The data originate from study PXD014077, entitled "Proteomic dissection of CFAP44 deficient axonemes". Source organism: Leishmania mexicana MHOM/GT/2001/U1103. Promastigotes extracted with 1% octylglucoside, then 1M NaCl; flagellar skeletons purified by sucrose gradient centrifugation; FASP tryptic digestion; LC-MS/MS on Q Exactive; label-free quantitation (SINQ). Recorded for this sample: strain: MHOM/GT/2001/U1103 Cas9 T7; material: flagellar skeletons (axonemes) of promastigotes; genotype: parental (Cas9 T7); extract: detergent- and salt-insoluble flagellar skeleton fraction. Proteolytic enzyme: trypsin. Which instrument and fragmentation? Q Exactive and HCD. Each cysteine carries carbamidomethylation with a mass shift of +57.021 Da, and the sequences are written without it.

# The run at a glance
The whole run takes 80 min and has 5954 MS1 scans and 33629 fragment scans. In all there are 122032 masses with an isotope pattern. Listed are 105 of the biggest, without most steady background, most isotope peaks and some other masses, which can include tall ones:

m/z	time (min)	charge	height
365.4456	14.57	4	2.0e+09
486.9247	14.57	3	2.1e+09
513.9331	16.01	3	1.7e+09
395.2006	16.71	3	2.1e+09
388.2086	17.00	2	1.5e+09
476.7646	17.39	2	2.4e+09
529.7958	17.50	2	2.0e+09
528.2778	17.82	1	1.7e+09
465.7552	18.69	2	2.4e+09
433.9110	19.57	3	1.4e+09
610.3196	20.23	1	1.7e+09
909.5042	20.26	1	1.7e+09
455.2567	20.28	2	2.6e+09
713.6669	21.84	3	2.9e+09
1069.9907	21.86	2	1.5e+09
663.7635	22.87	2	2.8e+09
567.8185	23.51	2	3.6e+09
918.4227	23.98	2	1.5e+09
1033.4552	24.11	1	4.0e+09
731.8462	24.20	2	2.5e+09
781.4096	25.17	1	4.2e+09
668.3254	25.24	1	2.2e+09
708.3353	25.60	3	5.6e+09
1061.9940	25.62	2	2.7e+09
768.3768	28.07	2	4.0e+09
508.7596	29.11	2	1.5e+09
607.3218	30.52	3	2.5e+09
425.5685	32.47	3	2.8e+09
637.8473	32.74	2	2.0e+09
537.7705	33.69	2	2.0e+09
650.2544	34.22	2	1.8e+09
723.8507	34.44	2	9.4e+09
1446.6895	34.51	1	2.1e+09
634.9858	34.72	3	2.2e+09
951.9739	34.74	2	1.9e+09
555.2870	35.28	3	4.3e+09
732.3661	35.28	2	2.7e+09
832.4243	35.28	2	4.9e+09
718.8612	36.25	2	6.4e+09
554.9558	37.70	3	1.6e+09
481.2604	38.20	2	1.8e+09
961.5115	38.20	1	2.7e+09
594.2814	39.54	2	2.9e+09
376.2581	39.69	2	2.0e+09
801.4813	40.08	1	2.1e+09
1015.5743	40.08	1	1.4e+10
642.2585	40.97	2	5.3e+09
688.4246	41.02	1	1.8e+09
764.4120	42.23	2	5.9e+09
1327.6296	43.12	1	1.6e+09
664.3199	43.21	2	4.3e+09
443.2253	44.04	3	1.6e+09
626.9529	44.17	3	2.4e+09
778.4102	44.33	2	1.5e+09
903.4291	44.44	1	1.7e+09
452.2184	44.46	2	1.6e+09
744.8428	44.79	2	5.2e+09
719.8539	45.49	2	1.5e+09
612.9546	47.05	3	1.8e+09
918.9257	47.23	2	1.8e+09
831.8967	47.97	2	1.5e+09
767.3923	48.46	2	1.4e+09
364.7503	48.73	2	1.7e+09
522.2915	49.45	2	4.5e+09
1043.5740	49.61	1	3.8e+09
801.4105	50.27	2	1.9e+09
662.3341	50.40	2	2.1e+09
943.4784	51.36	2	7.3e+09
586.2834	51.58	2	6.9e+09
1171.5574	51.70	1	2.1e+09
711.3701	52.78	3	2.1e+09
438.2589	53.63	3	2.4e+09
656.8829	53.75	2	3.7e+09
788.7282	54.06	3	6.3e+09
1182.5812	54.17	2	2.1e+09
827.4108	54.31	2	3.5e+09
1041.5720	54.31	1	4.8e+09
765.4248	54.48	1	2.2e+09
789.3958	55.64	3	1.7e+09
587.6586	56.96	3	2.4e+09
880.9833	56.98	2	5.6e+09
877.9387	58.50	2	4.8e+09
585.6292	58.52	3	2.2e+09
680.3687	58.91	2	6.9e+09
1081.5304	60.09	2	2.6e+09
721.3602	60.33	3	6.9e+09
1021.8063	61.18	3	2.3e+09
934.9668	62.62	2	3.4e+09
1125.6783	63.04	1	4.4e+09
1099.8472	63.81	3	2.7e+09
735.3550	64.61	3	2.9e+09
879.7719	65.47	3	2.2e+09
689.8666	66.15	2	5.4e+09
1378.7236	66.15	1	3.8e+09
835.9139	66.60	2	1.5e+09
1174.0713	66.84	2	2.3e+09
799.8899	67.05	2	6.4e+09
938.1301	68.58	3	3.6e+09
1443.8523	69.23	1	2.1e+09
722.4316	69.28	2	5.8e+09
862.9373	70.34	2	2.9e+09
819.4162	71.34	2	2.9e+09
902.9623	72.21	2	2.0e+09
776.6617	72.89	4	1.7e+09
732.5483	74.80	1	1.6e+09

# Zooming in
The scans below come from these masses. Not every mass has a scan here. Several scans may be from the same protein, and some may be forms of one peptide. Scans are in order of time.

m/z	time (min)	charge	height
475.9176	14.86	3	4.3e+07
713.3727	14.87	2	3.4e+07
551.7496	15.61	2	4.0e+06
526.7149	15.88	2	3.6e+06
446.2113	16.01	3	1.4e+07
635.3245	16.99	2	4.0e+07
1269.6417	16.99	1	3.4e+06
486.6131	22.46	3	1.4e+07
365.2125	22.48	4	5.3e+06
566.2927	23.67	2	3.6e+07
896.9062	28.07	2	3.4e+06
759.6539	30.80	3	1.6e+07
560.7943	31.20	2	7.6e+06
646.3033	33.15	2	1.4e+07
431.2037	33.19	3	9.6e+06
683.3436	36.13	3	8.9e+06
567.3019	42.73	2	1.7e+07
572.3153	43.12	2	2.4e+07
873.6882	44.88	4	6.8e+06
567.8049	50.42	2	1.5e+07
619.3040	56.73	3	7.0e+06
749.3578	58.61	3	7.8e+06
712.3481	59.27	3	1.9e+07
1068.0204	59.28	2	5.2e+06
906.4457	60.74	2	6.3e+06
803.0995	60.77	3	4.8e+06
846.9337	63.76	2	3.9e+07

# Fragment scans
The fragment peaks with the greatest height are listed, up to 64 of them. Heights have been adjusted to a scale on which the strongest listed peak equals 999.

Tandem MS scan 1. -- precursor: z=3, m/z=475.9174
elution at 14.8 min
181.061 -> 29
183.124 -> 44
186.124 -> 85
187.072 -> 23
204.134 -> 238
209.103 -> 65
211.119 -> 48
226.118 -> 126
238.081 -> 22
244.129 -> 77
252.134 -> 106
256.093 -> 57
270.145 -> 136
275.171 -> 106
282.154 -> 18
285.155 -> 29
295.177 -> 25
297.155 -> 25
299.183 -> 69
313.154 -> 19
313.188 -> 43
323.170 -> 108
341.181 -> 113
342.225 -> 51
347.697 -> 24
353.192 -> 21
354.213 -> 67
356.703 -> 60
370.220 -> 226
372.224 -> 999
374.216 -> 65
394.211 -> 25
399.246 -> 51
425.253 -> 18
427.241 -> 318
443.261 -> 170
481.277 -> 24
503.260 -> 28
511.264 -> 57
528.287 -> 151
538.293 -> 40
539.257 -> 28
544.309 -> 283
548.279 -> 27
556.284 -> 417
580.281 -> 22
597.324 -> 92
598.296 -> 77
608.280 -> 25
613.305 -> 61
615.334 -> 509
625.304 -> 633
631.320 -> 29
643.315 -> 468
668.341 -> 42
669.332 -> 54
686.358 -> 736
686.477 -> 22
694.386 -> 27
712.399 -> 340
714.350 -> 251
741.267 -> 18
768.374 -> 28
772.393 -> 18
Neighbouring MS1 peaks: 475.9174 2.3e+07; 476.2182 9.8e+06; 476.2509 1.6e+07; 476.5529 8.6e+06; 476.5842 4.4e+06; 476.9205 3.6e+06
Possible sequences:
1) RAAAGESAPATAPAGK, probability 0.90
Source protein: Elongation of fatty acids protein (LMXM_14_0660, E9APR1)
Assignments:
204.13: y2 +GK
275.17: y3 +A
372.22: y4 +P
443.26: y5 +A
544.31: y6 +T
712.40: y8 +PA
356.70: y8++
299.18: b3 +RAA
370.22: b4 +A
427.24: b5 +G
556.28: b6 +E
643.32: b7 +S
714.35: b8 +A
186.12: y2-H2O
354.21: y4-H2O
694.39: y8-H2O
347.70: y8-H2O++
211.12: b2-NH3
282.15: b3-NH3
353.19: b4-NH3
539.26: b6-NH3
625.30: b7-H2O
313.15: b7-H2O++
631.32: b15-H2O++
342.23: a4
399.25: a5
528.29: a6
686.36: a8
187.07: GE internal
226.12: PAG internal
244.13: ATA internal
252.13: PAT-H2O internal
270.15: PAT internal
297.16: APAG internal
341.18: APAT internal

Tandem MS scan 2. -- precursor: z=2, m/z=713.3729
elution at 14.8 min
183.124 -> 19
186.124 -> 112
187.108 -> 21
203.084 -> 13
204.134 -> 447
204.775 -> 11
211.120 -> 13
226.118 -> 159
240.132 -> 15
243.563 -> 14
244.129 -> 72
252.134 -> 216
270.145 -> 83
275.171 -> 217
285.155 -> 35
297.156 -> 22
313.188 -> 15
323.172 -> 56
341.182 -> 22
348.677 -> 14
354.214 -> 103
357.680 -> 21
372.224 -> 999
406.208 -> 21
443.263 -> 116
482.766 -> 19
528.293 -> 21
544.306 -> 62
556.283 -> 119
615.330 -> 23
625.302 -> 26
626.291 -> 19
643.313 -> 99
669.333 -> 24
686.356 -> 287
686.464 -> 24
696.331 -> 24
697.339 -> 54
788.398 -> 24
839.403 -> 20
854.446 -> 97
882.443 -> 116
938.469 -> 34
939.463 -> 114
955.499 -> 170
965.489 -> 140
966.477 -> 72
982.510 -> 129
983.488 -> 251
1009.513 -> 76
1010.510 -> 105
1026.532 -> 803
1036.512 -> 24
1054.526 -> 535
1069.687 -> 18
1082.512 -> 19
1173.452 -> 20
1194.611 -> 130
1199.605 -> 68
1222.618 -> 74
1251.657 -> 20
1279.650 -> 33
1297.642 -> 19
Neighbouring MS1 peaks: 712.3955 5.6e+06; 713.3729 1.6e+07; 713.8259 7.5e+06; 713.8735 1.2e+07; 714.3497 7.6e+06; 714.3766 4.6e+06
Same neutral mass as scan 1, in a different charge state and at about the same time. The peaks in common include scan 1's b6, b7, y2, y3, y4, y5 and y6.
Possible sequences:
1) RAAAGESAPATAPAGK, probability 0.90
Source protein: Elongation of fatty acids protein (LMXM_14_0660, E9APR1)
Assignments:
204.13: y2 +GK
275.17: y3 +A
372.22: y4 +P
443.26: y5 +A
544.31: y6 +T
556.28: b6
643.31: b7 +S
357.68: b8++ +A
406.21: b9++ +P
882.44: b10 +A
983.49: b11 +T
1054.53: b12 +A
1222.62: b14 +PA
1279.65: b15 +G
186.12: y2-H2O
187.11: y2-NH3
354.21: y4-H2O
211.12: b2-NH3
625.30: b7-H2O
626.29: b7-NH3
348.68: b8-H2O++
1036.51: b12-H2O
854.45: a10
955.50: a11
1026.53: a12
226.12: PAG internal
240.13: APA internal
244.13: ATA internal
252.13: PAT-H2O internal
270.15: PAT internal
297.16: APAG internal
341.18: APAT internal

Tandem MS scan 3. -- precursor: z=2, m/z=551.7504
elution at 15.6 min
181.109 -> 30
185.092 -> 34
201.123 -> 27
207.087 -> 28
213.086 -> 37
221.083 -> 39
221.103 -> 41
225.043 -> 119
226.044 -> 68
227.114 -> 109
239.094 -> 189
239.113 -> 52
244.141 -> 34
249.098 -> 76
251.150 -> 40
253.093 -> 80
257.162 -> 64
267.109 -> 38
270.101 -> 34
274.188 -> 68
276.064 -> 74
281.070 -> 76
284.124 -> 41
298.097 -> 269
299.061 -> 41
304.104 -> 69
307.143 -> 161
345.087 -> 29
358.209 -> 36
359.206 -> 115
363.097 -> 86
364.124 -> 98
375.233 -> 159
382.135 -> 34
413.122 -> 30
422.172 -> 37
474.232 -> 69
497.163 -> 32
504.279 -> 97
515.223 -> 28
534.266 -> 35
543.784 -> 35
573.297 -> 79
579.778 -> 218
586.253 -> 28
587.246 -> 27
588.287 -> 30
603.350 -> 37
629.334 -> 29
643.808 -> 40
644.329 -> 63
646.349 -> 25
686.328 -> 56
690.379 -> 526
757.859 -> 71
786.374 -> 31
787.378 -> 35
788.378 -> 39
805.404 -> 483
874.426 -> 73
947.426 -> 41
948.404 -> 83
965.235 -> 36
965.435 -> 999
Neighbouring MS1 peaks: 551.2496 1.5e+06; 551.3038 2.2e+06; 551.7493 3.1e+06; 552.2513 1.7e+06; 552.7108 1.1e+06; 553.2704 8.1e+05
Possible sequences:
1) HCDSVETVR, probability 0.99
Source protein: ATP-dependent RNA helicase (LMXM_30_0250, E9B1H5)
Assignments:
274.19: y2 +VR
375.23: y3 +T
504.28: y4 +E
603.35: y5 +V
690.38: y6 +S
805.40: y7 +D
965.44: y8 +C
298.10: b2 +HC
413.12: b3 +D
257.16: y2-NH3
358.21: y3-NH3
788.38: y7-NH3
947.43: y8-H2O
948.40: y8-NH3
270.10: a2
201.12: TV internal
276.06: CD internal
345.09: CDS-H2O internal
363.10: CDS internal

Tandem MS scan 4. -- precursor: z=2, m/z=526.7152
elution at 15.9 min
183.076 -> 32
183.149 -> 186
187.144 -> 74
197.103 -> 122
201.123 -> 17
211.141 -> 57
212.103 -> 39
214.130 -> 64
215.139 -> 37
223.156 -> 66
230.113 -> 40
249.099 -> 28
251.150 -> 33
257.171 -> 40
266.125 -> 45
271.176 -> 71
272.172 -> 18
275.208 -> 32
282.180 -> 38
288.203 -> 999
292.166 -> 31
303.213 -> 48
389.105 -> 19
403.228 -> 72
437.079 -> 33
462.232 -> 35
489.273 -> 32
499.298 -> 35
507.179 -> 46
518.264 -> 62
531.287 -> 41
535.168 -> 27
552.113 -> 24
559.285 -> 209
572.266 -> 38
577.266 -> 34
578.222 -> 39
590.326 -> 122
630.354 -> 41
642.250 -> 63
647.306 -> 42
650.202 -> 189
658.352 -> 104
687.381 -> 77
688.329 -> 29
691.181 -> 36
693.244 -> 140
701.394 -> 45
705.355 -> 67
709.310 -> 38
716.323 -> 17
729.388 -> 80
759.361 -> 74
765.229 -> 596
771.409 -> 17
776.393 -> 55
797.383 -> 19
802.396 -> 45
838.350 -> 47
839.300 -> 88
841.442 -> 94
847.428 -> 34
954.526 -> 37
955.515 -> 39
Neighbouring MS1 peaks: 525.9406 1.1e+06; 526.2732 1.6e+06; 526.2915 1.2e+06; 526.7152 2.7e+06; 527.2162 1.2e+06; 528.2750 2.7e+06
Possible sequences: unidentified

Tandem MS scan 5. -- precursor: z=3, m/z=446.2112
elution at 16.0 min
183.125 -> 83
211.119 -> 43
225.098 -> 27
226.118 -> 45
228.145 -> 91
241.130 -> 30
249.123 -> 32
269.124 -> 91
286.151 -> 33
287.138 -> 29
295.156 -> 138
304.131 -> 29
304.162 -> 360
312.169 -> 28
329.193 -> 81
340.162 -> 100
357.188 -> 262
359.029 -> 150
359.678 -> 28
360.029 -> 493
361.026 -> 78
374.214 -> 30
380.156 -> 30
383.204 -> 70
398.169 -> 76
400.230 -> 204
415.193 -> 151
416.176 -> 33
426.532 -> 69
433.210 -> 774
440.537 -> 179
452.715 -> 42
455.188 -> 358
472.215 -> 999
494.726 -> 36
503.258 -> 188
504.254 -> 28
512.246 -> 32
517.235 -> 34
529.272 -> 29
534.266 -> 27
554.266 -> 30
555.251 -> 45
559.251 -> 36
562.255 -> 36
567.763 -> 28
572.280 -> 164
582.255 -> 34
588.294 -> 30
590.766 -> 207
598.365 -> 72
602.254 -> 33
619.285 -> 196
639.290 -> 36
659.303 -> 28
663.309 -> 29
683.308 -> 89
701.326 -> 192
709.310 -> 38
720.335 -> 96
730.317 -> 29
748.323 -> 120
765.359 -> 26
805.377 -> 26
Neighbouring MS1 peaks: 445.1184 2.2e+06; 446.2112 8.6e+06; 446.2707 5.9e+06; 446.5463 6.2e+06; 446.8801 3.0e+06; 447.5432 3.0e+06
Possible sequences:
1) RAEDFEREER, probability 0.99
Source protein: Chromatin target of PRMT1 protein C-terminal domain-containing protein (LMXM_29_0090, E9B0D4)
Assignments:
304.16: y2 +ER
433.21: y3 +E
295.16: y4++ +R
359.68: y5++ +E
555.25: y8++ +EDF
590.77: y9++ +A
228.15: b2 +RA
357.19: b3 +E
472.22: b4 +D
619.29: b5 +F
748.32: b6 +E
452.72: b7++ +R
517.24: b8++ +E
286.15: y2-H2O
287.14: y2-NH3
415.19: y3-H2O
416.18: y3-NH3
572.28: y4-NH3
701.33: y5-NH3
582.26: y9-NH3++
211.12: b2-NH3
340.16: b3-NH3
455.19: b4-NH3
602.25: b5-NH3
730.32: b6-H2O
329.19: a3
720.34: a6
440.54: precursor-NH3+++

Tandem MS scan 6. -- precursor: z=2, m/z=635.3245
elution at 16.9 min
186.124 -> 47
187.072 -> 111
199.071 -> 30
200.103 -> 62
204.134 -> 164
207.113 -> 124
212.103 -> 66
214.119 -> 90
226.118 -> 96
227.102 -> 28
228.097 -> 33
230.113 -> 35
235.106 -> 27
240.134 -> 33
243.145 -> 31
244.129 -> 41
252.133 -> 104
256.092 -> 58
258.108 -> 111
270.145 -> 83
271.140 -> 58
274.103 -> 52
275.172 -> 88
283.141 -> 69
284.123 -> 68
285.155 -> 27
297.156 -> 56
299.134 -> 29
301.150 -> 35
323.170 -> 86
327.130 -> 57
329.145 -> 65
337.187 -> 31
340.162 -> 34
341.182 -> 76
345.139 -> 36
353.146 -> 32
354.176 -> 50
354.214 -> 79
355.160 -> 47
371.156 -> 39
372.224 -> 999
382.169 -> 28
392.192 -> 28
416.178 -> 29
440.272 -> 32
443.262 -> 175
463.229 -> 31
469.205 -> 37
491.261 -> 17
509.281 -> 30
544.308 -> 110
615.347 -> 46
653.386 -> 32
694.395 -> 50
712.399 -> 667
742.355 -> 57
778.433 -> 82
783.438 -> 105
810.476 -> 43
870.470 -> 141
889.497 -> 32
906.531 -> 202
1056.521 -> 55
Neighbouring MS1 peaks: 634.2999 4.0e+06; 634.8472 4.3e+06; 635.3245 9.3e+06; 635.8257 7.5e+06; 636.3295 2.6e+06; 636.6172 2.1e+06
Compared with scan 1, this peptide measures about 156.10 Da lighter. Recurring here: that scan's y2, y3, y4, y5, y6 and y8. Shifted by that mass: scan 1's b4 to 214.12 (b3 here), b5 to 271.14 (b4 here).
Possible sequences:
1) AAAGESAPATAPAGK, probability 0.99
Source protein: Elongation of fatty acids protein (LMXM_14_0660, E9APR1)
Assignments:
204.13: y2 +GK
275.17: y3 +A
372.22: y4 +P
443.26: y5 +A
544.31: y6 +T
615.35: y7 +A
712.40: y8 +P
783.44: y9 +A
870.47: y10 +S
1056.52: y12 +GE
214.12: b3 +AAA
271.14: b4 +G
354.21: y4-H2O
694.40: y8-H2O
382.17: b5-H2O
469.21: b6-H2O
186.12: a3
243.15: a4
187.07: GE internal
200.10: AAG internal
226.12: PAG internal
240.13: APA internal
244.13: ATA internal
252.13: PAT-H2O internal
256.09: GES-H2O internal
258.11: AGE internal
270.15: PAT internal
274.10: GES internal
297.16: APAG internal
329.15: AAGE internal
341.18: APAT internal
345.14: AGES internal

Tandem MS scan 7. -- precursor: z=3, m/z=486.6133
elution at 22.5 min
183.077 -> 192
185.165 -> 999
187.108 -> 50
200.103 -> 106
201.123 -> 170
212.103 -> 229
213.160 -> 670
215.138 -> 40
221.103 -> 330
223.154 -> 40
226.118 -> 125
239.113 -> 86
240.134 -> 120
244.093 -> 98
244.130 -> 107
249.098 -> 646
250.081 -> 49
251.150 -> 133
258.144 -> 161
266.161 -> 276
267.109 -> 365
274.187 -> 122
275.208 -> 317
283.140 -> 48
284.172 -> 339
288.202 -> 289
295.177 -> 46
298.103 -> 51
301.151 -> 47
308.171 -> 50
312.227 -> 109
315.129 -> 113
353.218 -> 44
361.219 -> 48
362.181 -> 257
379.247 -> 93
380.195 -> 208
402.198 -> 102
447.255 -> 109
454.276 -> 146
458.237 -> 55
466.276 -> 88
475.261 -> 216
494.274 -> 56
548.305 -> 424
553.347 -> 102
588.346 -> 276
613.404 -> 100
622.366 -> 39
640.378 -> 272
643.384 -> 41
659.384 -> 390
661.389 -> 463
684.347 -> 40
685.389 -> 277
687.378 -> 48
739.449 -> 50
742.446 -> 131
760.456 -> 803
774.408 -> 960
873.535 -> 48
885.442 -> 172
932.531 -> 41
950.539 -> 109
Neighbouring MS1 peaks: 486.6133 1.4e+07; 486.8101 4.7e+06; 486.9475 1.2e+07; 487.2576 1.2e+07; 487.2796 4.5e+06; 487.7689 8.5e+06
Possible sequences:
1) EHLKPNVSVGLHK, probability 0.99
Source protein: Proteasome regulatory ATPase subunittcc1l8.3,putative (LMXM_12_0210, E9ANU8)
Assignments:
284.17: y2 +HK
454.28: y4 +GL
553.35: y5 +V
640.38: y6 +S
739.45: y7 +V
950.54: y9 +PN
267.11: b2 +EH
380.20: b3 +L
266.16: y2-H2O
379.25: y3-H2O
622.37: y6-H2O
361.22: y7-H2O++
932.53: y9-H2O
249.10: b2-H2O
362.18: b3-H2O
494.27: b9-NH3++
239.11: a2
226.12: SVG-H2O internal
244.13: SVG internal
283.14: NVS-H2O internal
301.15: NVS internal
308.17: GLH internal

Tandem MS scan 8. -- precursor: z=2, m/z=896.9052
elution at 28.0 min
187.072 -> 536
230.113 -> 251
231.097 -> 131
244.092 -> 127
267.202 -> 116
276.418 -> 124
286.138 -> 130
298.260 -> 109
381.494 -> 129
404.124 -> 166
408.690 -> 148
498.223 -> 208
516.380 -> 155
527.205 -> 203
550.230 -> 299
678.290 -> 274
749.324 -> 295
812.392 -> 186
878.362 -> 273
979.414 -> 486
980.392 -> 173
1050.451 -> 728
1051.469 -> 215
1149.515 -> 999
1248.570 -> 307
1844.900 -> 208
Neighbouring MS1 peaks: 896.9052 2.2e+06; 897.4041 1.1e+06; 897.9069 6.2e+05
Possible sequences:
1) TAGEGEVVATEAQCAGDK, probability 0.99
Source protein: Uncharacterized protein (LMXM_29_1810, E9B0V3)
Assignments:
550.23: y5
678.29: y6 +Q
749.32: y7 +A
878.36: y8 +E
979.41: y9 +T
1050.45: y10 +A
1149.52: y11 +V
1248.57: y12 +V
230.11: b3 +TAG
527.21: b6-H2O
187.07: GE internal
231.10: TE internal
244.09: GEG internal
286.14: GEV internal
404.12: CAGD internal

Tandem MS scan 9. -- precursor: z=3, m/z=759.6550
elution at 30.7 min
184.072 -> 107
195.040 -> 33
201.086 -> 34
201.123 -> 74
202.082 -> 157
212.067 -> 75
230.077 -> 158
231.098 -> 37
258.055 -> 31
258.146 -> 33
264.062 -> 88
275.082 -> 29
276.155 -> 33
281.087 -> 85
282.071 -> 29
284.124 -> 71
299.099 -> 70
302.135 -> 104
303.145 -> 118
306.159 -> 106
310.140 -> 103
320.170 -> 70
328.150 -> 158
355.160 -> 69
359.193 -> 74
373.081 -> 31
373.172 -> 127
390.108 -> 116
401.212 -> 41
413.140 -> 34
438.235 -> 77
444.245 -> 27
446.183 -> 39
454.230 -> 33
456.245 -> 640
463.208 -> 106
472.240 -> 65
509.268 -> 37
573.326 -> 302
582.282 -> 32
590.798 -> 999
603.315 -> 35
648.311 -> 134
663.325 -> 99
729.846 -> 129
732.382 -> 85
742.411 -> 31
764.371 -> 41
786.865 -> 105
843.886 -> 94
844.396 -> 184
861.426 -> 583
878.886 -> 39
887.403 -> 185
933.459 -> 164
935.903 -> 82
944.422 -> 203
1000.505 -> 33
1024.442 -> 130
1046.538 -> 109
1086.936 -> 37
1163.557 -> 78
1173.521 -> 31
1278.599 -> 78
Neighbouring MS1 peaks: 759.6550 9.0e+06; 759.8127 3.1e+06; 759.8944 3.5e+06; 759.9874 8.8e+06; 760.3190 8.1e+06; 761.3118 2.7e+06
Possible sequences:
1) NDCNSNNYDYRPTSIGCAR, probability 0.99
Source protein: Surface protein amastin (LMXM_29_0860, E9B0L5)
Assignments:
463.21: y4
663.33: y6 +SI
764.37: y7 +T
861.43: y8 +P
509.27: y9++ +R
590.80: y10++ +Y
648.31: y11++ +D
729.85: y12++ +Y
786.87: y13++ +N
843.89: y14++ +N
887.40: y15++ +S
944.42: y16++ +N
1024.44: y17++ +C
230.08: b2 +ND
390.11: b3 +C
446.18: y4-NH3
844.40: y8-NH3
1000.51: y9-NH3
1163.56: y10-NH3
582.28: y10-NH3++
1278.60: y11-NH3
878.89: y15-NH3++
935.90: y16-NH3++
212.07: b2-H2O
373.08: b3-NH3
202.08: a2
201.12: SI internal
258.15: SIG internal
275.08: CN internal
320.17: YR internal
359.19: TSIG internal
456.25: PTSIG internal

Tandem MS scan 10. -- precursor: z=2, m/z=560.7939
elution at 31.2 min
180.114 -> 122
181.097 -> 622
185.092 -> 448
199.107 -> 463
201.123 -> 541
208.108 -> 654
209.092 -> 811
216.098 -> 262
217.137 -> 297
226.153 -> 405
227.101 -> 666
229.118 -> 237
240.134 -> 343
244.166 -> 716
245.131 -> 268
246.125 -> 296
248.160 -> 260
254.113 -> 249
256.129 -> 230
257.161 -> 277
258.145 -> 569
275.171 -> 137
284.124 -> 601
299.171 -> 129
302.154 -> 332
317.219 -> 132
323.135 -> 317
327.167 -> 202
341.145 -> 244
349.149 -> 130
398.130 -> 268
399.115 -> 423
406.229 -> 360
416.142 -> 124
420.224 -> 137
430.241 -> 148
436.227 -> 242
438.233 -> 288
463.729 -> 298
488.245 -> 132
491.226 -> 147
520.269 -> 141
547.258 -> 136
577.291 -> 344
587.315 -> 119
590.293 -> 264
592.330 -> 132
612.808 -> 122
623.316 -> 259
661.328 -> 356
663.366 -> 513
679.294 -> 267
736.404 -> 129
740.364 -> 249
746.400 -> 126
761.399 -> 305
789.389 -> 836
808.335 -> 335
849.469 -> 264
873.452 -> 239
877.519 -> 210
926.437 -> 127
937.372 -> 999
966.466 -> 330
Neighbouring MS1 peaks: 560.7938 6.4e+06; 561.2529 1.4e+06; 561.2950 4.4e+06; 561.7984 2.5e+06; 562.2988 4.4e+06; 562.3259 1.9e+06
Possible sequences:
1) [Acetyl]-AASSVASVSATK, probability 0.90
Source protein: Proteasome regulatory ATPase subunittcc1l8.3,putative (LMXM_12_0210, E9ANU8)
Assignments:
248.16: y2 +TK
406.23: y4 +SA
592.33: y6 +SV
663.37: y7 +A
849.47: y9 +SV
185.09: b2 +[Acetyl]-AA
254.11: b3-H2O
341.15: b4-H2O

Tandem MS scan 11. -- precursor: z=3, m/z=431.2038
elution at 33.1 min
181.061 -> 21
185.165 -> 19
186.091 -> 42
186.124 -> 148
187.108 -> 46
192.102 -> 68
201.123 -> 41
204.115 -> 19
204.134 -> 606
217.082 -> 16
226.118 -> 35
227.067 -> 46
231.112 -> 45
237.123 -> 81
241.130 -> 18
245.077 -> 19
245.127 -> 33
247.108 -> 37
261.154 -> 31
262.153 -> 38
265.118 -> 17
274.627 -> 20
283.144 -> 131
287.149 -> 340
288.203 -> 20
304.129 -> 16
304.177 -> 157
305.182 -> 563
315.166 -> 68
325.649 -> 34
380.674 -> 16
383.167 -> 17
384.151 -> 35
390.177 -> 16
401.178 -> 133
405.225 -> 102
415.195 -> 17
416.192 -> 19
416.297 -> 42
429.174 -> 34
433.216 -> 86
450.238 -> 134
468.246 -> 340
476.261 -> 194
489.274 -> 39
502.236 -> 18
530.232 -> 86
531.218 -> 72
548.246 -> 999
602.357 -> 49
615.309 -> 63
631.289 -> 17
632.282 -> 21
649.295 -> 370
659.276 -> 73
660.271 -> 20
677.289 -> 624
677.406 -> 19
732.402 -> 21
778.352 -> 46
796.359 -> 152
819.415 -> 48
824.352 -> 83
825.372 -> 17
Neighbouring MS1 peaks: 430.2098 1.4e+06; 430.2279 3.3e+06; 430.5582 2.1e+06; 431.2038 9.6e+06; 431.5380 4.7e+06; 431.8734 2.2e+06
Possible sequences:
1) FREDEFYTGK, probability 0.99
Source protein: Elongation of fatty acids protein (LMXM_14_0660, E9APR1)
Assignments:
204.13: y2 +GK
305.18: y3 +T
468.25: y4 +Y
615.31: y5 +F
304.18: b2 +FR
433.22: b3 +E
548.25: b4 +D
274.63: b4++
677.29: b5 +E
824.35: b6 +F
186.12: y2-H2O
187.11: y2-NH3
450.24: y4-H2O
287.15: b2-NH3
416.19: b3-NH3
530.23: b4-H2O
531.22: b4-NH3
659.28: b5-H2O
405.23: a3
649.30: a5
796.36: a6
217.08: ED-CO internal
227.07: ED-H2O internal
237.12: YT-CO internal
245.08: ED internal
247.11: YT-H2O internal
265.12: YT internal
383.17: RED-H2O internal
401.18: RED internal

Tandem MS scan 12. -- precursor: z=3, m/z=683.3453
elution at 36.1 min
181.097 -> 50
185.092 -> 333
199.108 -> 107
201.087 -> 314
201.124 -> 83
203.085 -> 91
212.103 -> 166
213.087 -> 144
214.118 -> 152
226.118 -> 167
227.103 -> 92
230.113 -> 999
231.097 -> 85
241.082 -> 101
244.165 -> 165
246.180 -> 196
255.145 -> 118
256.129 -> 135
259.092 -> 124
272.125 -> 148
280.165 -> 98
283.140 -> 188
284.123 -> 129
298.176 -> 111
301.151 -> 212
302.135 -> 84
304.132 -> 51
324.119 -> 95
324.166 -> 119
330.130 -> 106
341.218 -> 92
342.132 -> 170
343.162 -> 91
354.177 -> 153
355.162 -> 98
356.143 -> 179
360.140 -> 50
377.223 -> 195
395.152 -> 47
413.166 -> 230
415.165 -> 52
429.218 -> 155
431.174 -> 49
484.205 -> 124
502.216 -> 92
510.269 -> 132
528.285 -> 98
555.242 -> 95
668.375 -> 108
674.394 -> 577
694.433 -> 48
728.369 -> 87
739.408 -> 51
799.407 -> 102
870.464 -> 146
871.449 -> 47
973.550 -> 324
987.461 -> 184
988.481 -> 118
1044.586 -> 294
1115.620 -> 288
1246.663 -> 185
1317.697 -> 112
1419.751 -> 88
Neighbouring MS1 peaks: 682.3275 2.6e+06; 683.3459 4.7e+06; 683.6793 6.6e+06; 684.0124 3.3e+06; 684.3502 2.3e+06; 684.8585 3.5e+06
Possible sequences:
1) SAAAAEETAMAAGNKPTVMVK, probability 0.99
Source protein: Uncharacterized protein (LMXM_29_1810, E9B0V3)
Assignments:
246.18: y2 +VK
377.22: y3 +M
674.39: y6 +PTV
973.55: y9 +GNK
1044.59: y10 +A
1115.62: y11 +A
1246.66: y12 +M
1317.70: y13 +A
230.11: b3 +SAA
301.15: b4 +A
280.17: y5-H2O++
212.10: b3-H2O
283.14: b4-H2O
354.18: b5-H2O
181.10: PT-H2O internal
199.11: PT internal
201.09: AE internal
201.12: TV internal
203.09: AM internal
213.09: ET-H2O internal
214.12: AAA internal
231.10: ET internal
241.08: EE-H2O internal
259.09: EE internal
272.13: AAE internal
284.12: ETA-H2O internal
298.18: PTV internal
302.14: ETA internal
304.13: TAM internal
330.13: AEE internal
342.13: EET-H2O internal
343.16: AAAE internal
360.14: EET internal
429.22: PTVM internal
431.17: AEET internal
528.29: PTVMV internal

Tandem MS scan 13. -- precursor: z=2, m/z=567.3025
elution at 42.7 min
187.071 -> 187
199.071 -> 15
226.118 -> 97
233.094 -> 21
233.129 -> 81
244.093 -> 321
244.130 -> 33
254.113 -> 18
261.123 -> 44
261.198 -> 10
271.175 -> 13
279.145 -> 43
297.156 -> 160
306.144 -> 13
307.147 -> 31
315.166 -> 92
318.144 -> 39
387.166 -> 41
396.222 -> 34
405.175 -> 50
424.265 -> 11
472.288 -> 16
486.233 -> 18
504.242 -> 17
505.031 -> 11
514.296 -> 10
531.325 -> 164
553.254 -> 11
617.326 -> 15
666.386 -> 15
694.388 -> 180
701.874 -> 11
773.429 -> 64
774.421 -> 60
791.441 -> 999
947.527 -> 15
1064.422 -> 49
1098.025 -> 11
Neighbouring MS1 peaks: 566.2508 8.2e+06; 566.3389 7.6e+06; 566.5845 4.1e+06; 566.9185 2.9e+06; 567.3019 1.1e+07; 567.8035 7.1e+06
Possible sequences:
1) ADGVPYGSVLR, probability 0.99
Source protein: Surface protein amastin (LMXM_29_0860, E9B0L5)
Assignments:
531.33: y5
694.39: y6 +Y
791.44: y7 +P
396.22: y7++
947.53: y9 +GV
187.07: b2 +AD
244.09: b3 +G
271.18: y2-NH3
514.30: y5-NH3
773.43: y7-H2O
774.42: y7-NH3
226.12: GSV-H2O internal
233.13: PY-CO internal
244.13: GSV internal
261.12: PY internal
318.14: PYG internal
405.18: PYGS internal
504.24: PYGSV internal
617.33: PYGSVL internal

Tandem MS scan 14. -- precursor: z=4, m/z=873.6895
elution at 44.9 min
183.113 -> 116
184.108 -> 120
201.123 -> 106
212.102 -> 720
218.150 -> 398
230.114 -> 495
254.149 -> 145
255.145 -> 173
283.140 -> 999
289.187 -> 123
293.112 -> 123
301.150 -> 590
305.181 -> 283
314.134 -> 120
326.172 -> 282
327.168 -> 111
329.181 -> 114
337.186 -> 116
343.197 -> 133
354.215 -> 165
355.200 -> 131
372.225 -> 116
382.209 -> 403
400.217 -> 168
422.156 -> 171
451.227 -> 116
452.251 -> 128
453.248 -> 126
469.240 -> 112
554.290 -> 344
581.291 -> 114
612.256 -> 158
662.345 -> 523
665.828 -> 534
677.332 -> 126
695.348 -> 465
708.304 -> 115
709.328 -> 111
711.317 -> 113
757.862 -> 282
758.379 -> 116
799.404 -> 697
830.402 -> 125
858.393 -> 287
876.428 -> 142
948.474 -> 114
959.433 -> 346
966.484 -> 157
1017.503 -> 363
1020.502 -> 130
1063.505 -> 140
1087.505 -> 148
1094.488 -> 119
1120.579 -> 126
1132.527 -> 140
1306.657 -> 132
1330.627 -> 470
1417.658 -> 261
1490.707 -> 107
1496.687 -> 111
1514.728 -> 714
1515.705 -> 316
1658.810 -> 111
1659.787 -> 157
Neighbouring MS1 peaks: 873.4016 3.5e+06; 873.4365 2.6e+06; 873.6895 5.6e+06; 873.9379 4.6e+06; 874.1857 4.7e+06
Possible sequences:
1) AGTAVATVGGTAVTHAPLDAAGSPSPTDAFHGGSTAAAK isolated at M+1, probability 0.90
Source protein: Uncharacterized protein (LMXM_29_1810, E9B0V3)
Assignments:
218.15: y2 +AK
289.19: y3 +A
662.35: y8
799.40: y9 +H
1017.50: y11 +AF
1132.53: y12 +D
1330.63: y14 +PT
665.83: y14++
1417.66: y15 +S
709.33: y15++
1514.73: y16 +P
757.86: y16++
1658.81: y18 +GS
1063.51: y23++
230.11: b3 +AGT
301.15: b4 +A
400.22: b5 +V
1515.71: b34++
201.12: y2-NH3
343.20: y4-NH3
1496.69: y16-H2O
212.10: b3-H2O
283.14: b4-H2O
382.21: b5-H2O
453.25: b6-H2O
554.29: b7-H2O
1120.58: b26-H2O++
372.23: a5
314.13: PTD internal
326.17: PLD internal
329.18: GTAV internal

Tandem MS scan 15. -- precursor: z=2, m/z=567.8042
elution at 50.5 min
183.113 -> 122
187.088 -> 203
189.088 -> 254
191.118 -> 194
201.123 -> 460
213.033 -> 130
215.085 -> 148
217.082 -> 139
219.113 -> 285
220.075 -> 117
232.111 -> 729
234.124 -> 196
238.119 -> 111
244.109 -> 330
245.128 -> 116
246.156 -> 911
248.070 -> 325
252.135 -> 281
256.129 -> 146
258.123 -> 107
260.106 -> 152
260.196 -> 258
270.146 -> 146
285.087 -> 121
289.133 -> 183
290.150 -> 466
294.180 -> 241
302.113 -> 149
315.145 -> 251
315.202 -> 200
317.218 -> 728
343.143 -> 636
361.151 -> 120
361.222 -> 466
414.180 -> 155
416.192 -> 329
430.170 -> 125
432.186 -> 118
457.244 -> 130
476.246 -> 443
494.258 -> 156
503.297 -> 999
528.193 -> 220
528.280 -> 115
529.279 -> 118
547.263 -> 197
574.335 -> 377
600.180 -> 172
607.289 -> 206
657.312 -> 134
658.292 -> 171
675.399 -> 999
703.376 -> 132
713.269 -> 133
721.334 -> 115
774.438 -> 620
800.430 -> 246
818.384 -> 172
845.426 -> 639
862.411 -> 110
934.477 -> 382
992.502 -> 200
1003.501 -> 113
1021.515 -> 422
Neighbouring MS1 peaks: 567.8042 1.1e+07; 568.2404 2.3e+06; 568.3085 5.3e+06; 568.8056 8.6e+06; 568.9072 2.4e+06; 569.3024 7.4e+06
Possible sequences:
1) LSCVTAWGLK, probability 0.99
Source protein: Surface protein amastin (LMXM_29_0860, E9B0L5)
Assignments:
260.20: y2 +LK
317.22: y3 +G
503.30: y4 +W
574.34: y5 +A
774.44: y7 +VT
934.48: y8 +C
1021.52: y9 +S
201.12: b2 +LS
361.15: b3 +C
818.38: b7
1003.50: y9-H2O
183.11: b2-H2O
343.14: b3-H2O
315.15: AWG internal
416.19: TAWG internal

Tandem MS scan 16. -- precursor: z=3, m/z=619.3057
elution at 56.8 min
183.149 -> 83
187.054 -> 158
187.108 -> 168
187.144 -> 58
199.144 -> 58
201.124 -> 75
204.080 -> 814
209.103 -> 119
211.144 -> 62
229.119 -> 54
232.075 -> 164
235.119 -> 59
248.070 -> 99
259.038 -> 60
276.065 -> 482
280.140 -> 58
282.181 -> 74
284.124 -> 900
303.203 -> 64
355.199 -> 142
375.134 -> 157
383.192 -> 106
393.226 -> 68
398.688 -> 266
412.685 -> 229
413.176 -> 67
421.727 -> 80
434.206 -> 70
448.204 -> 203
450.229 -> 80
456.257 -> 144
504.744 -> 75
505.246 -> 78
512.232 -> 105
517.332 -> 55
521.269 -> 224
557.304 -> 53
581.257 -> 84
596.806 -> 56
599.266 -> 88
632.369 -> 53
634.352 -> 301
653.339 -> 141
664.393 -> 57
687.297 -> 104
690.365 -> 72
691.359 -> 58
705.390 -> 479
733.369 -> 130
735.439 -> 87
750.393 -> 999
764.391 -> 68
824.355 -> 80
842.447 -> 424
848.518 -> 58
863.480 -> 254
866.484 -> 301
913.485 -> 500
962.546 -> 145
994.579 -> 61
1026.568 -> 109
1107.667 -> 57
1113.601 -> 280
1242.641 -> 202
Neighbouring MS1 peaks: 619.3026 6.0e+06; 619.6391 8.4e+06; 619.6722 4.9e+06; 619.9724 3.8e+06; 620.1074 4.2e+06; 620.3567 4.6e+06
Possible sequences:
1) CAPADVESIAHAIASTSR, probability 0.99
Source protein: Membrane transporter protein (LMXM_34_3630, E9B6P2)
Assignments:
450.23: y4
521.27: y5 +A
634.35: y6 +I
705.39: y7 +A
842.45: y8 +H
421.73: y8++
913.49: y9 +A
1026.57: y10 +I
1113.60: y11 +S
557.30: y11++
1242.64: y12 +E
764.39: y15++ +ADV
232.08: b2 +CA
204.08: a2
280.14: AHA internal
284.12: PAD internal
383.19: PADV internal
393.23: IAHA internal
512.23: PADVE internal
599.27: PADVES internal
Another precursor seems to contribute: DGQTREHALLAFTLGVK, charge 3, m/z 619.34; its peaks: y3 303.20, y5 517.33, y7 735.44, y8 848.52

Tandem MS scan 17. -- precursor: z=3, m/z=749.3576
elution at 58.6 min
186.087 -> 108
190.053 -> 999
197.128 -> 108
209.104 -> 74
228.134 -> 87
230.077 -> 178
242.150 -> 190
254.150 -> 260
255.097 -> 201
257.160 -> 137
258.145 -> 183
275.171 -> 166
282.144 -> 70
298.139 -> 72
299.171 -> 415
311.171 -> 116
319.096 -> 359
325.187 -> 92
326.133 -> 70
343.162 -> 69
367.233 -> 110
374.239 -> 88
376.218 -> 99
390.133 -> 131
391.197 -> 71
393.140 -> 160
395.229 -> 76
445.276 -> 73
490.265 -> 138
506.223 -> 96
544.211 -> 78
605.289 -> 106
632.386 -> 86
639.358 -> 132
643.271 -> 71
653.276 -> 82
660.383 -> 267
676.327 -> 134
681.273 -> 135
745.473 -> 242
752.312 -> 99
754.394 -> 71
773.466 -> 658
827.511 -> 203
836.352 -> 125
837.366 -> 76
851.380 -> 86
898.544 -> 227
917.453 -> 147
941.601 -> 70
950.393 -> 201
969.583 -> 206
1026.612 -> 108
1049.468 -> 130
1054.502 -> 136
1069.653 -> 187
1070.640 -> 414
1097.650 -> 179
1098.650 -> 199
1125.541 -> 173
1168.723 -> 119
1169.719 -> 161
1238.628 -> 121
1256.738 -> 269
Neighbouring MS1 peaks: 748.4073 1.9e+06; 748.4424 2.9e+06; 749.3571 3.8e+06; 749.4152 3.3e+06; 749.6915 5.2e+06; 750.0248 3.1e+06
Possible sequences:
1) [Acetyl]-M[Oxidation]EALDNYLIAHYDGHAVQK, probability 0.99
Source protein: Elongation of fatty acids protein (LMXM_14_0660, E9APR1)
Assignments:
275.17: y2 +QK
374.24: y3 +V
445.28: y4 +A
639.36: y6 +GH
917.45: y8 +YD
1054.50: y9 +H
1125.54: y10 +A
1238.63: y11 +I
190.05: b1 +[Acetyl]-M[Oxidation]
319.10: b2 +E
390.13: b3 +A
257.16: y2-H2O
258.15: y2-NH3
255.10: b2-CH4SO
326.13: b3-CH4SO
299.17: AVQ internal
343.16: LDN internal
391.20: NYL internal
393.14: DNY internal
506.22: LDNY internal

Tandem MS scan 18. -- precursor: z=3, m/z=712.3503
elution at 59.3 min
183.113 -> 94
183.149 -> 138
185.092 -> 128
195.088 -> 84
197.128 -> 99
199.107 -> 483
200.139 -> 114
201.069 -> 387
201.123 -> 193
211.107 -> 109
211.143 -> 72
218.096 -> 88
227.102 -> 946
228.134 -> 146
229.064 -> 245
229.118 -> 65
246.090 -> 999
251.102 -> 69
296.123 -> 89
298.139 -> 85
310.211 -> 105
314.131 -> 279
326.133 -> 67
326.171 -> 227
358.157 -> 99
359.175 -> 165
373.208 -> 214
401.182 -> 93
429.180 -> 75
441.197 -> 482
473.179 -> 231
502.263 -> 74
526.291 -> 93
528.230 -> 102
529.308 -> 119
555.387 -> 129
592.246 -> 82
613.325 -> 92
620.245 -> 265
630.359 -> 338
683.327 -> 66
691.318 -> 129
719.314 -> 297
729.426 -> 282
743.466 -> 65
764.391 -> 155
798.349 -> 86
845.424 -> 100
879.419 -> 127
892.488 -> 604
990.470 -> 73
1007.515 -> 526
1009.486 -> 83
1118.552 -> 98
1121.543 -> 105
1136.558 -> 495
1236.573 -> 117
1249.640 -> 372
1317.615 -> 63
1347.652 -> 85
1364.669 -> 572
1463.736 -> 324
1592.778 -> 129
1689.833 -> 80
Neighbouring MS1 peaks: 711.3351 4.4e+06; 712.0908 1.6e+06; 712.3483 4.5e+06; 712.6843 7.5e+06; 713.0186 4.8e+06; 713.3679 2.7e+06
Possible sequences:
1) MNLSPEVDLEDYVTRPEK, probability 0.99
Source protein: Proteasome regulatory ATPase subunittcc1l8.3,putative (LMXM_12_0210, E9ANU8)
Assignments:
373.21: y3 +PEK
529.31: y4 +R
630.36: y5 +T
729.43: y6 +V
892.49: y7 +Y
1007.52: y8 +D
1136.56: y9 +E
1249.64: y10 +L
1364.67: y11 +D
1463.74: y12 +V
1592.78: y13 +E
1689.83: y14 +P
845.42: y14++
246.09: b2 +MN
359.18: b3 +L
613.33: y5-NH3
1118.55: y9-H2O
1347.65: y11-NH3
229.06: b2-NH3
429.18: b4-NH3
218.10: a2
183.11: LS-H2O internal
185.09: SP internal
199.11: PE-CO internal
200.14: NL-CO internal
201.12: LS internal
211.11: EV-H2O internal
227.10: PE internal
228.13: NL internal
229.12: EV internal
326.17: PEV internal
441.20: PEVD internal
683.33: PEVDLE internal

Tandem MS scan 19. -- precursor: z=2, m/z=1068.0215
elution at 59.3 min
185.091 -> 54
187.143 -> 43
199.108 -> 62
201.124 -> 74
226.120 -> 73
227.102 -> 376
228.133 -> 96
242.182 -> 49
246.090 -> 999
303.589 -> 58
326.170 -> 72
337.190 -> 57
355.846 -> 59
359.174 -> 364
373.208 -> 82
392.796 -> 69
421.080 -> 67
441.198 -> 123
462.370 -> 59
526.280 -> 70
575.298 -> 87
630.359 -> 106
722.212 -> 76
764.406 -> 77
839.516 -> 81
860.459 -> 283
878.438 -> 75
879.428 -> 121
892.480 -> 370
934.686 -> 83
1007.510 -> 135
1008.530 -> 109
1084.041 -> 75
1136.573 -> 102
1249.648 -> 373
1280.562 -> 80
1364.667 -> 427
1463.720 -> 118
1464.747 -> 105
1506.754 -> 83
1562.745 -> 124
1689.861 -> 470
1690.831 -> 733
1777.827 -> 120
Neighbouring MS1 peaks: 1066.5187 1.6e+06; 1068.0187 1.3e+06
The same neutral mass as scan 18, in a different charge state and at about the same time. Shared peaks include that scan's y5, y7, y8, y9, y10, y11, y12 and y14.
Possible sequences:
1) MNLSPEVDLEDYVTRPEK, probability 0.99
Source protein: Proteasome regulatory ATPase subunittcc1l8.3,putative (LMXM_12_0210, E9ANU8)
Assignments:
373.21: y3 +PEK
630.36: y5 +TR
892.48: y7 +YV
1007.51: y8 +D
1136.57: y9 +E
1249.65: y10 +L
1364.67: y11 +D
1463.72: y12 +V
1689.86: y14 +PE
246.09: b2 +MN
359.17: b3 +L
185.09: SP internal
199.11: PE-CO internal
201.12: LS internal
227.10: PE internal
228.13: NL internal
326.17: PEV internal
441.20: PEVD internal

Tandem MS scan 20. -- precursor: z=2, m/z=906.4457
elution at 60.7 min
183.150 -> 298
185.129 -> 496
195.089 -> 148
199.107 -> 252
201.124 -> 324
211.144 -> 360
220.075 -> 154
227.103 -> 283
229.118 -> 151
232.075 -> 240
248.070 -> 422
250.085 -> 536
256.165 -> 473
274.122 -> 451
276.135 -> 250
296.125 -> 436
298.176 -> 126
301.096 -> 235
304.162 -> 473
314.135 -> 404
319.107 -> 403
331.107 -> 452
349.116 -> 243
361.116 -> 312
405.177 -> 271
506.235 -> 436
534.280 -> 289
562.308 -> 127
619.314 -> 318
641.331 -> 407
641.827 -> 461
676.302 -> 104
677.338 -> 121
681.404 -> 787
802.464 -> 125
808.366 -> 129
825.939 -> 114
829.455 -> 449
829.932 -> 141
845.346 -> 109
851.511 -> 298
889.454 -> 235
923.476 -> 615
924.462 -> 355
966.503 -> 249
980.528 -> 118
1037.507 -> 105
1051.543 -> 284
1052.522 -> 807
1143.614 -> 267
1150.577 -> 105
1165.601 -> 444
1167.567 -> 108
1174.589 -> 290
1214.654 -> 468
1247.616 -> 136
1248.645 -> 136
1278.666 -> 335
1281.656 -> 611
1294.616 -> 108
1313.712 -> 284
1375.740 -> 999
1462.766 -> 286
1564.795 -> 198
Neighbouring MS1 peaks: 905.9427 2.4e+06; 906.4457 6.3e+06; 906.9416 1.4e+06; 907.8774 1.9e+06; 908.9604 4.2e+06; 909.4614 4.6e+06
Possible sequences:
1) FQELQDAYVVLSDER, probability 0.75
Source protein: J domain-containing protein (LMXM_26_0940, E9AY72), if the peptide is right
Assignments:
304.16: y2 +ER
1051.54: y9
276.14: b2 +FQ
405.18: b3 +E
Another precursor seems to contribute: ALNSLVAYEGIPPNVVR, charge 2, m/z 906.51; its peaks: b2 185.13, y6 681.40, y8 851.51, y10 1143.61, y11 1214.65

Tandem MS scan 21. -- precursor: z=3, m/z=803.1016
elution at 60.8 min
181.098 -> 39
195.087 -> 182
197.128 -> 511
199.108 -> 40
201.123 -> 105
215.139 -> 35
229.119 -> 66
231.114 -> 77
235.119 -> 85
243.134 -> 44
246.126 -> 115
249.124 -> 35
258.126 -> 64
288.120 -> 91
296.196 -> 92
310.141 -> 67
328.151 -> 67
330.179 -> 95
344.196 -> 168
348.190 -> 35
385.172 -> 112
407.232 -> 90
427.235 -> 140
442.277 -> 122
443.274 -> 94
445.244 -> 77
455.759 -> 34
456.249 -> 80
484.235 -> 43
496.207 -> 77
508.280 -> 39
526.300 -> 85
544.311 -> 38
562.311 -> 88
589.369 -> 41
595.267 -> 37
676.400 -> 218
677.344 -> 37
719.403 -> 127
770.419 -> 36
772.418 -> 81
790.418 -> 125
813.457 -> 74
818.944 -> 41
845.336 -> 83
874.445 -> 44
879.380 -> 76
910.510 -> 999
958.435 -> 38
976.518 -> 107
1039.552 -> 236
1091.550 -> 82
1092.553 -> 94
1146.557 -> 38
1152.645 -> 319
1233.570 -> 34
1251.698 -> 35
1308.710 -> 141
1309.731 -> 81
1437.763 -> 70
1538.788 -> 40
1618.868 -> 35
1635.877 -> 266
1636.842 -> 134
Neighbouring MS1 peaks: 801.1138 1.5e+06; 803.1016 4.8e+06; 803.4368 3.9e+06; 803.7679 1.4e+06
Possible sequences:
1) VPVFTVEPTEGVLEPHSTLTVR, probability 0.99
Source protein: Uncharacterized protein (LMXM_29_1810, E9B0V3)
Assignments:
589.37: y5
676.40: y6 +S
813.46: y7 +H
407.23: y7++
910.51: y8 +P
455.76: y8++
1039.55: y9 +E
1152.65: y10 +L
1251.70: y11 +V
1308.71: y12 +G
1437.76: y13 +E
719.40: y13++
1538.79: y14 +T
1635.88: y15 +P
197.13: b2 +VP
296.20: b3 +V
443.27: b4 +F
544.31: b5 +T
772.42: b7 +VE
1618.87: y15-NH3
874.45: y16-NH3++
526.30: b5-H2O
181.10: PT-H2O internal
199.11: PT internal
201.12: TV internal
215.14: TL internal
229.12: VE internal
231.11: FT-H2O internal
235.12: PH internal
243.13: LE internal
249.12: FT internal
288.12: TEG internal
310.14: EPT-H2O internal
328.15: EPT internal
330.18: VFT-H2O internal
344.20: PVF internal
348.19: VFT internal
385.17: PTEG internal
445.24: PVFT internal

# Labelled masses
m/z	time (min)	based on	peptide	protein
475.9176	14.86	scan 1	RAAAGESAPATAPAGK	Elongation of fatty acids protein (E9APR1)
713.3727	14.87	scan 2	RAAAGESAPATAPAGK	Elongation of fatty acids protein (E9APR1)
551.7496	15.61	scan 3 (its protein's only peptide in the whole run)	HCDSVETVR	ATP-dependent RNA helicase (E9B1H5) (rests on one peptide)
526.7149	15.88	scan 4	unassigned	-
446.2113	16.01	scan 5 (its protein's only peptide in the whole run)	RAEDFEREER	Chromatin target of PRMT1 protein C-terminal domain-containing protein (E9B0D4) (rests on one peptide)
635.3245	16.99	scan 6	AAAGESAPATAPAGK	Elongation of fatty acids protein (E9APR1)
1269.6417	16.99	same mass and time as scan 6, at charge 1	AAAGESAPATAPAGK	Elongation of fatty acids protein (E9APR1)
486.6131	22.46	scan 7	EHLKPNVSVGLHK	Proteasome regulatory ATPase subunittcc1l8.3,putative (E9ANU8)
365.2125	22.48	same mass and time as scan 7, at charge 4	EHLKPNVSVGLHK	Proteasome regulatory ATPase subunittcc1l8.3,putative (E9ANU8)
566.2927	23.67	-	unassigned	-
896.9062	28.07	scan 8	TAGEGEVVATEAQCAGDK	Uncharacterized protein (E9B0V3)
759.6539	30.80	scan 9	NDCNSNNYDYRPTSIGCAR	Surface protein amastin (E9B0L5)
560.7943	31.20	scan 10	[Acetyl]-AASSVASVSATK	Proteasome regulatory ATPase subunittcc1l8.3,putative (E9ANU8)
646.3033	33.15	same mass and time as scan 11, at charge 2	FREDEFYTGK	Elongation of fatty acids protein (E9APR1)
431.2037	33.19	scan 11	FREDEFYTGK	Elongation of fatty acids protein (E9APR1)
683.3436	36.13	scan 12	SAAAAEETAMAAGNKPTVMVK	Uncharacterized protein (E9B0V3)
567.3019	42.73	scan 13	ADGVPYGSVLR	Surface protein amastin (E9B0L5)
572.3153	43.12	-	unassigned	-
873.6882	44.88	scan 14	AGTAVATVGGTAVTHAPLDAAGSPSPTDAFHGGSTAAAK isolated at M+1	Uncharacterized protein (E9B0V3)
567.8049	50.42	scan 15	LSCVTAWGLK	Surface protein amastin (E9B0L5)
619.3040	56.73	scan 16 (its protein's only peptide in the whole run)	CAPADVESIAHAIASTSR	Membrane transporter protein (E9B6P2) (rests on one peptide)
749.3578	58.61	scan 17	[Acetyl]-M[Oxidation]EALDNYLIAHYDGHAVQK	Elongation of fatty acids protein (E9APR1)
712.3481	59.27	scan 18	MNLSPEVDLEDYVTRPEK	Proteasome regulatory ATPase subunittcc1l8.3,putative (E9ANU8)
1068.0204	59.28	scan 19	MNLSPEVDLEDYVTRPEK	Proteasome regulatory ATPase subunittcc1l8.3,putative (E9ANU8)
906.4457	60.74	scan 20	FQELQDAYVVLSDER (uncertain)	J domain-containing protein (E9AY72), if the peptide is right
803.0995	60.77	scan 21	VPVFTVEPTEGVLEPHSTLTVR	Uncharacterized protein (E9B0V3)
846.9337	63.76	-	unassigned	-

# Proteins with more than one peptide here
- Scans 1, 2, 6, 11 and 17: 4 peptides of Elongation of fatty acids protein (LMXM_14_0660, E9APR1). These scans cover residues 1-19, 101-110 and 266-281 of its 284 residues.
- Scans 7, 10, 18 and 19: 3 peptides of Proteasome regulatory ATPase subunittcc1l8.3,putative (LMXM_12_0210, E9ANU8). These scans cover residues 2-13, 114-126 and 344-361 of its 411 residues.
- Scans 8, 12, 14 and 21: 4 peptides of Uncharacterized protein (LMXM_29_1810, E9B0V3). These scans cover residues 970-991, 1016-1036, 1350-1367 and 2680-2718 of its 5567 residues.
- Scans 9, 13 and 15: 3 peptides of Surface protein amastin (LMXM_29_0860, E9B0L5). These scans cover residues 51-79 and 159-169 of its 198 residues.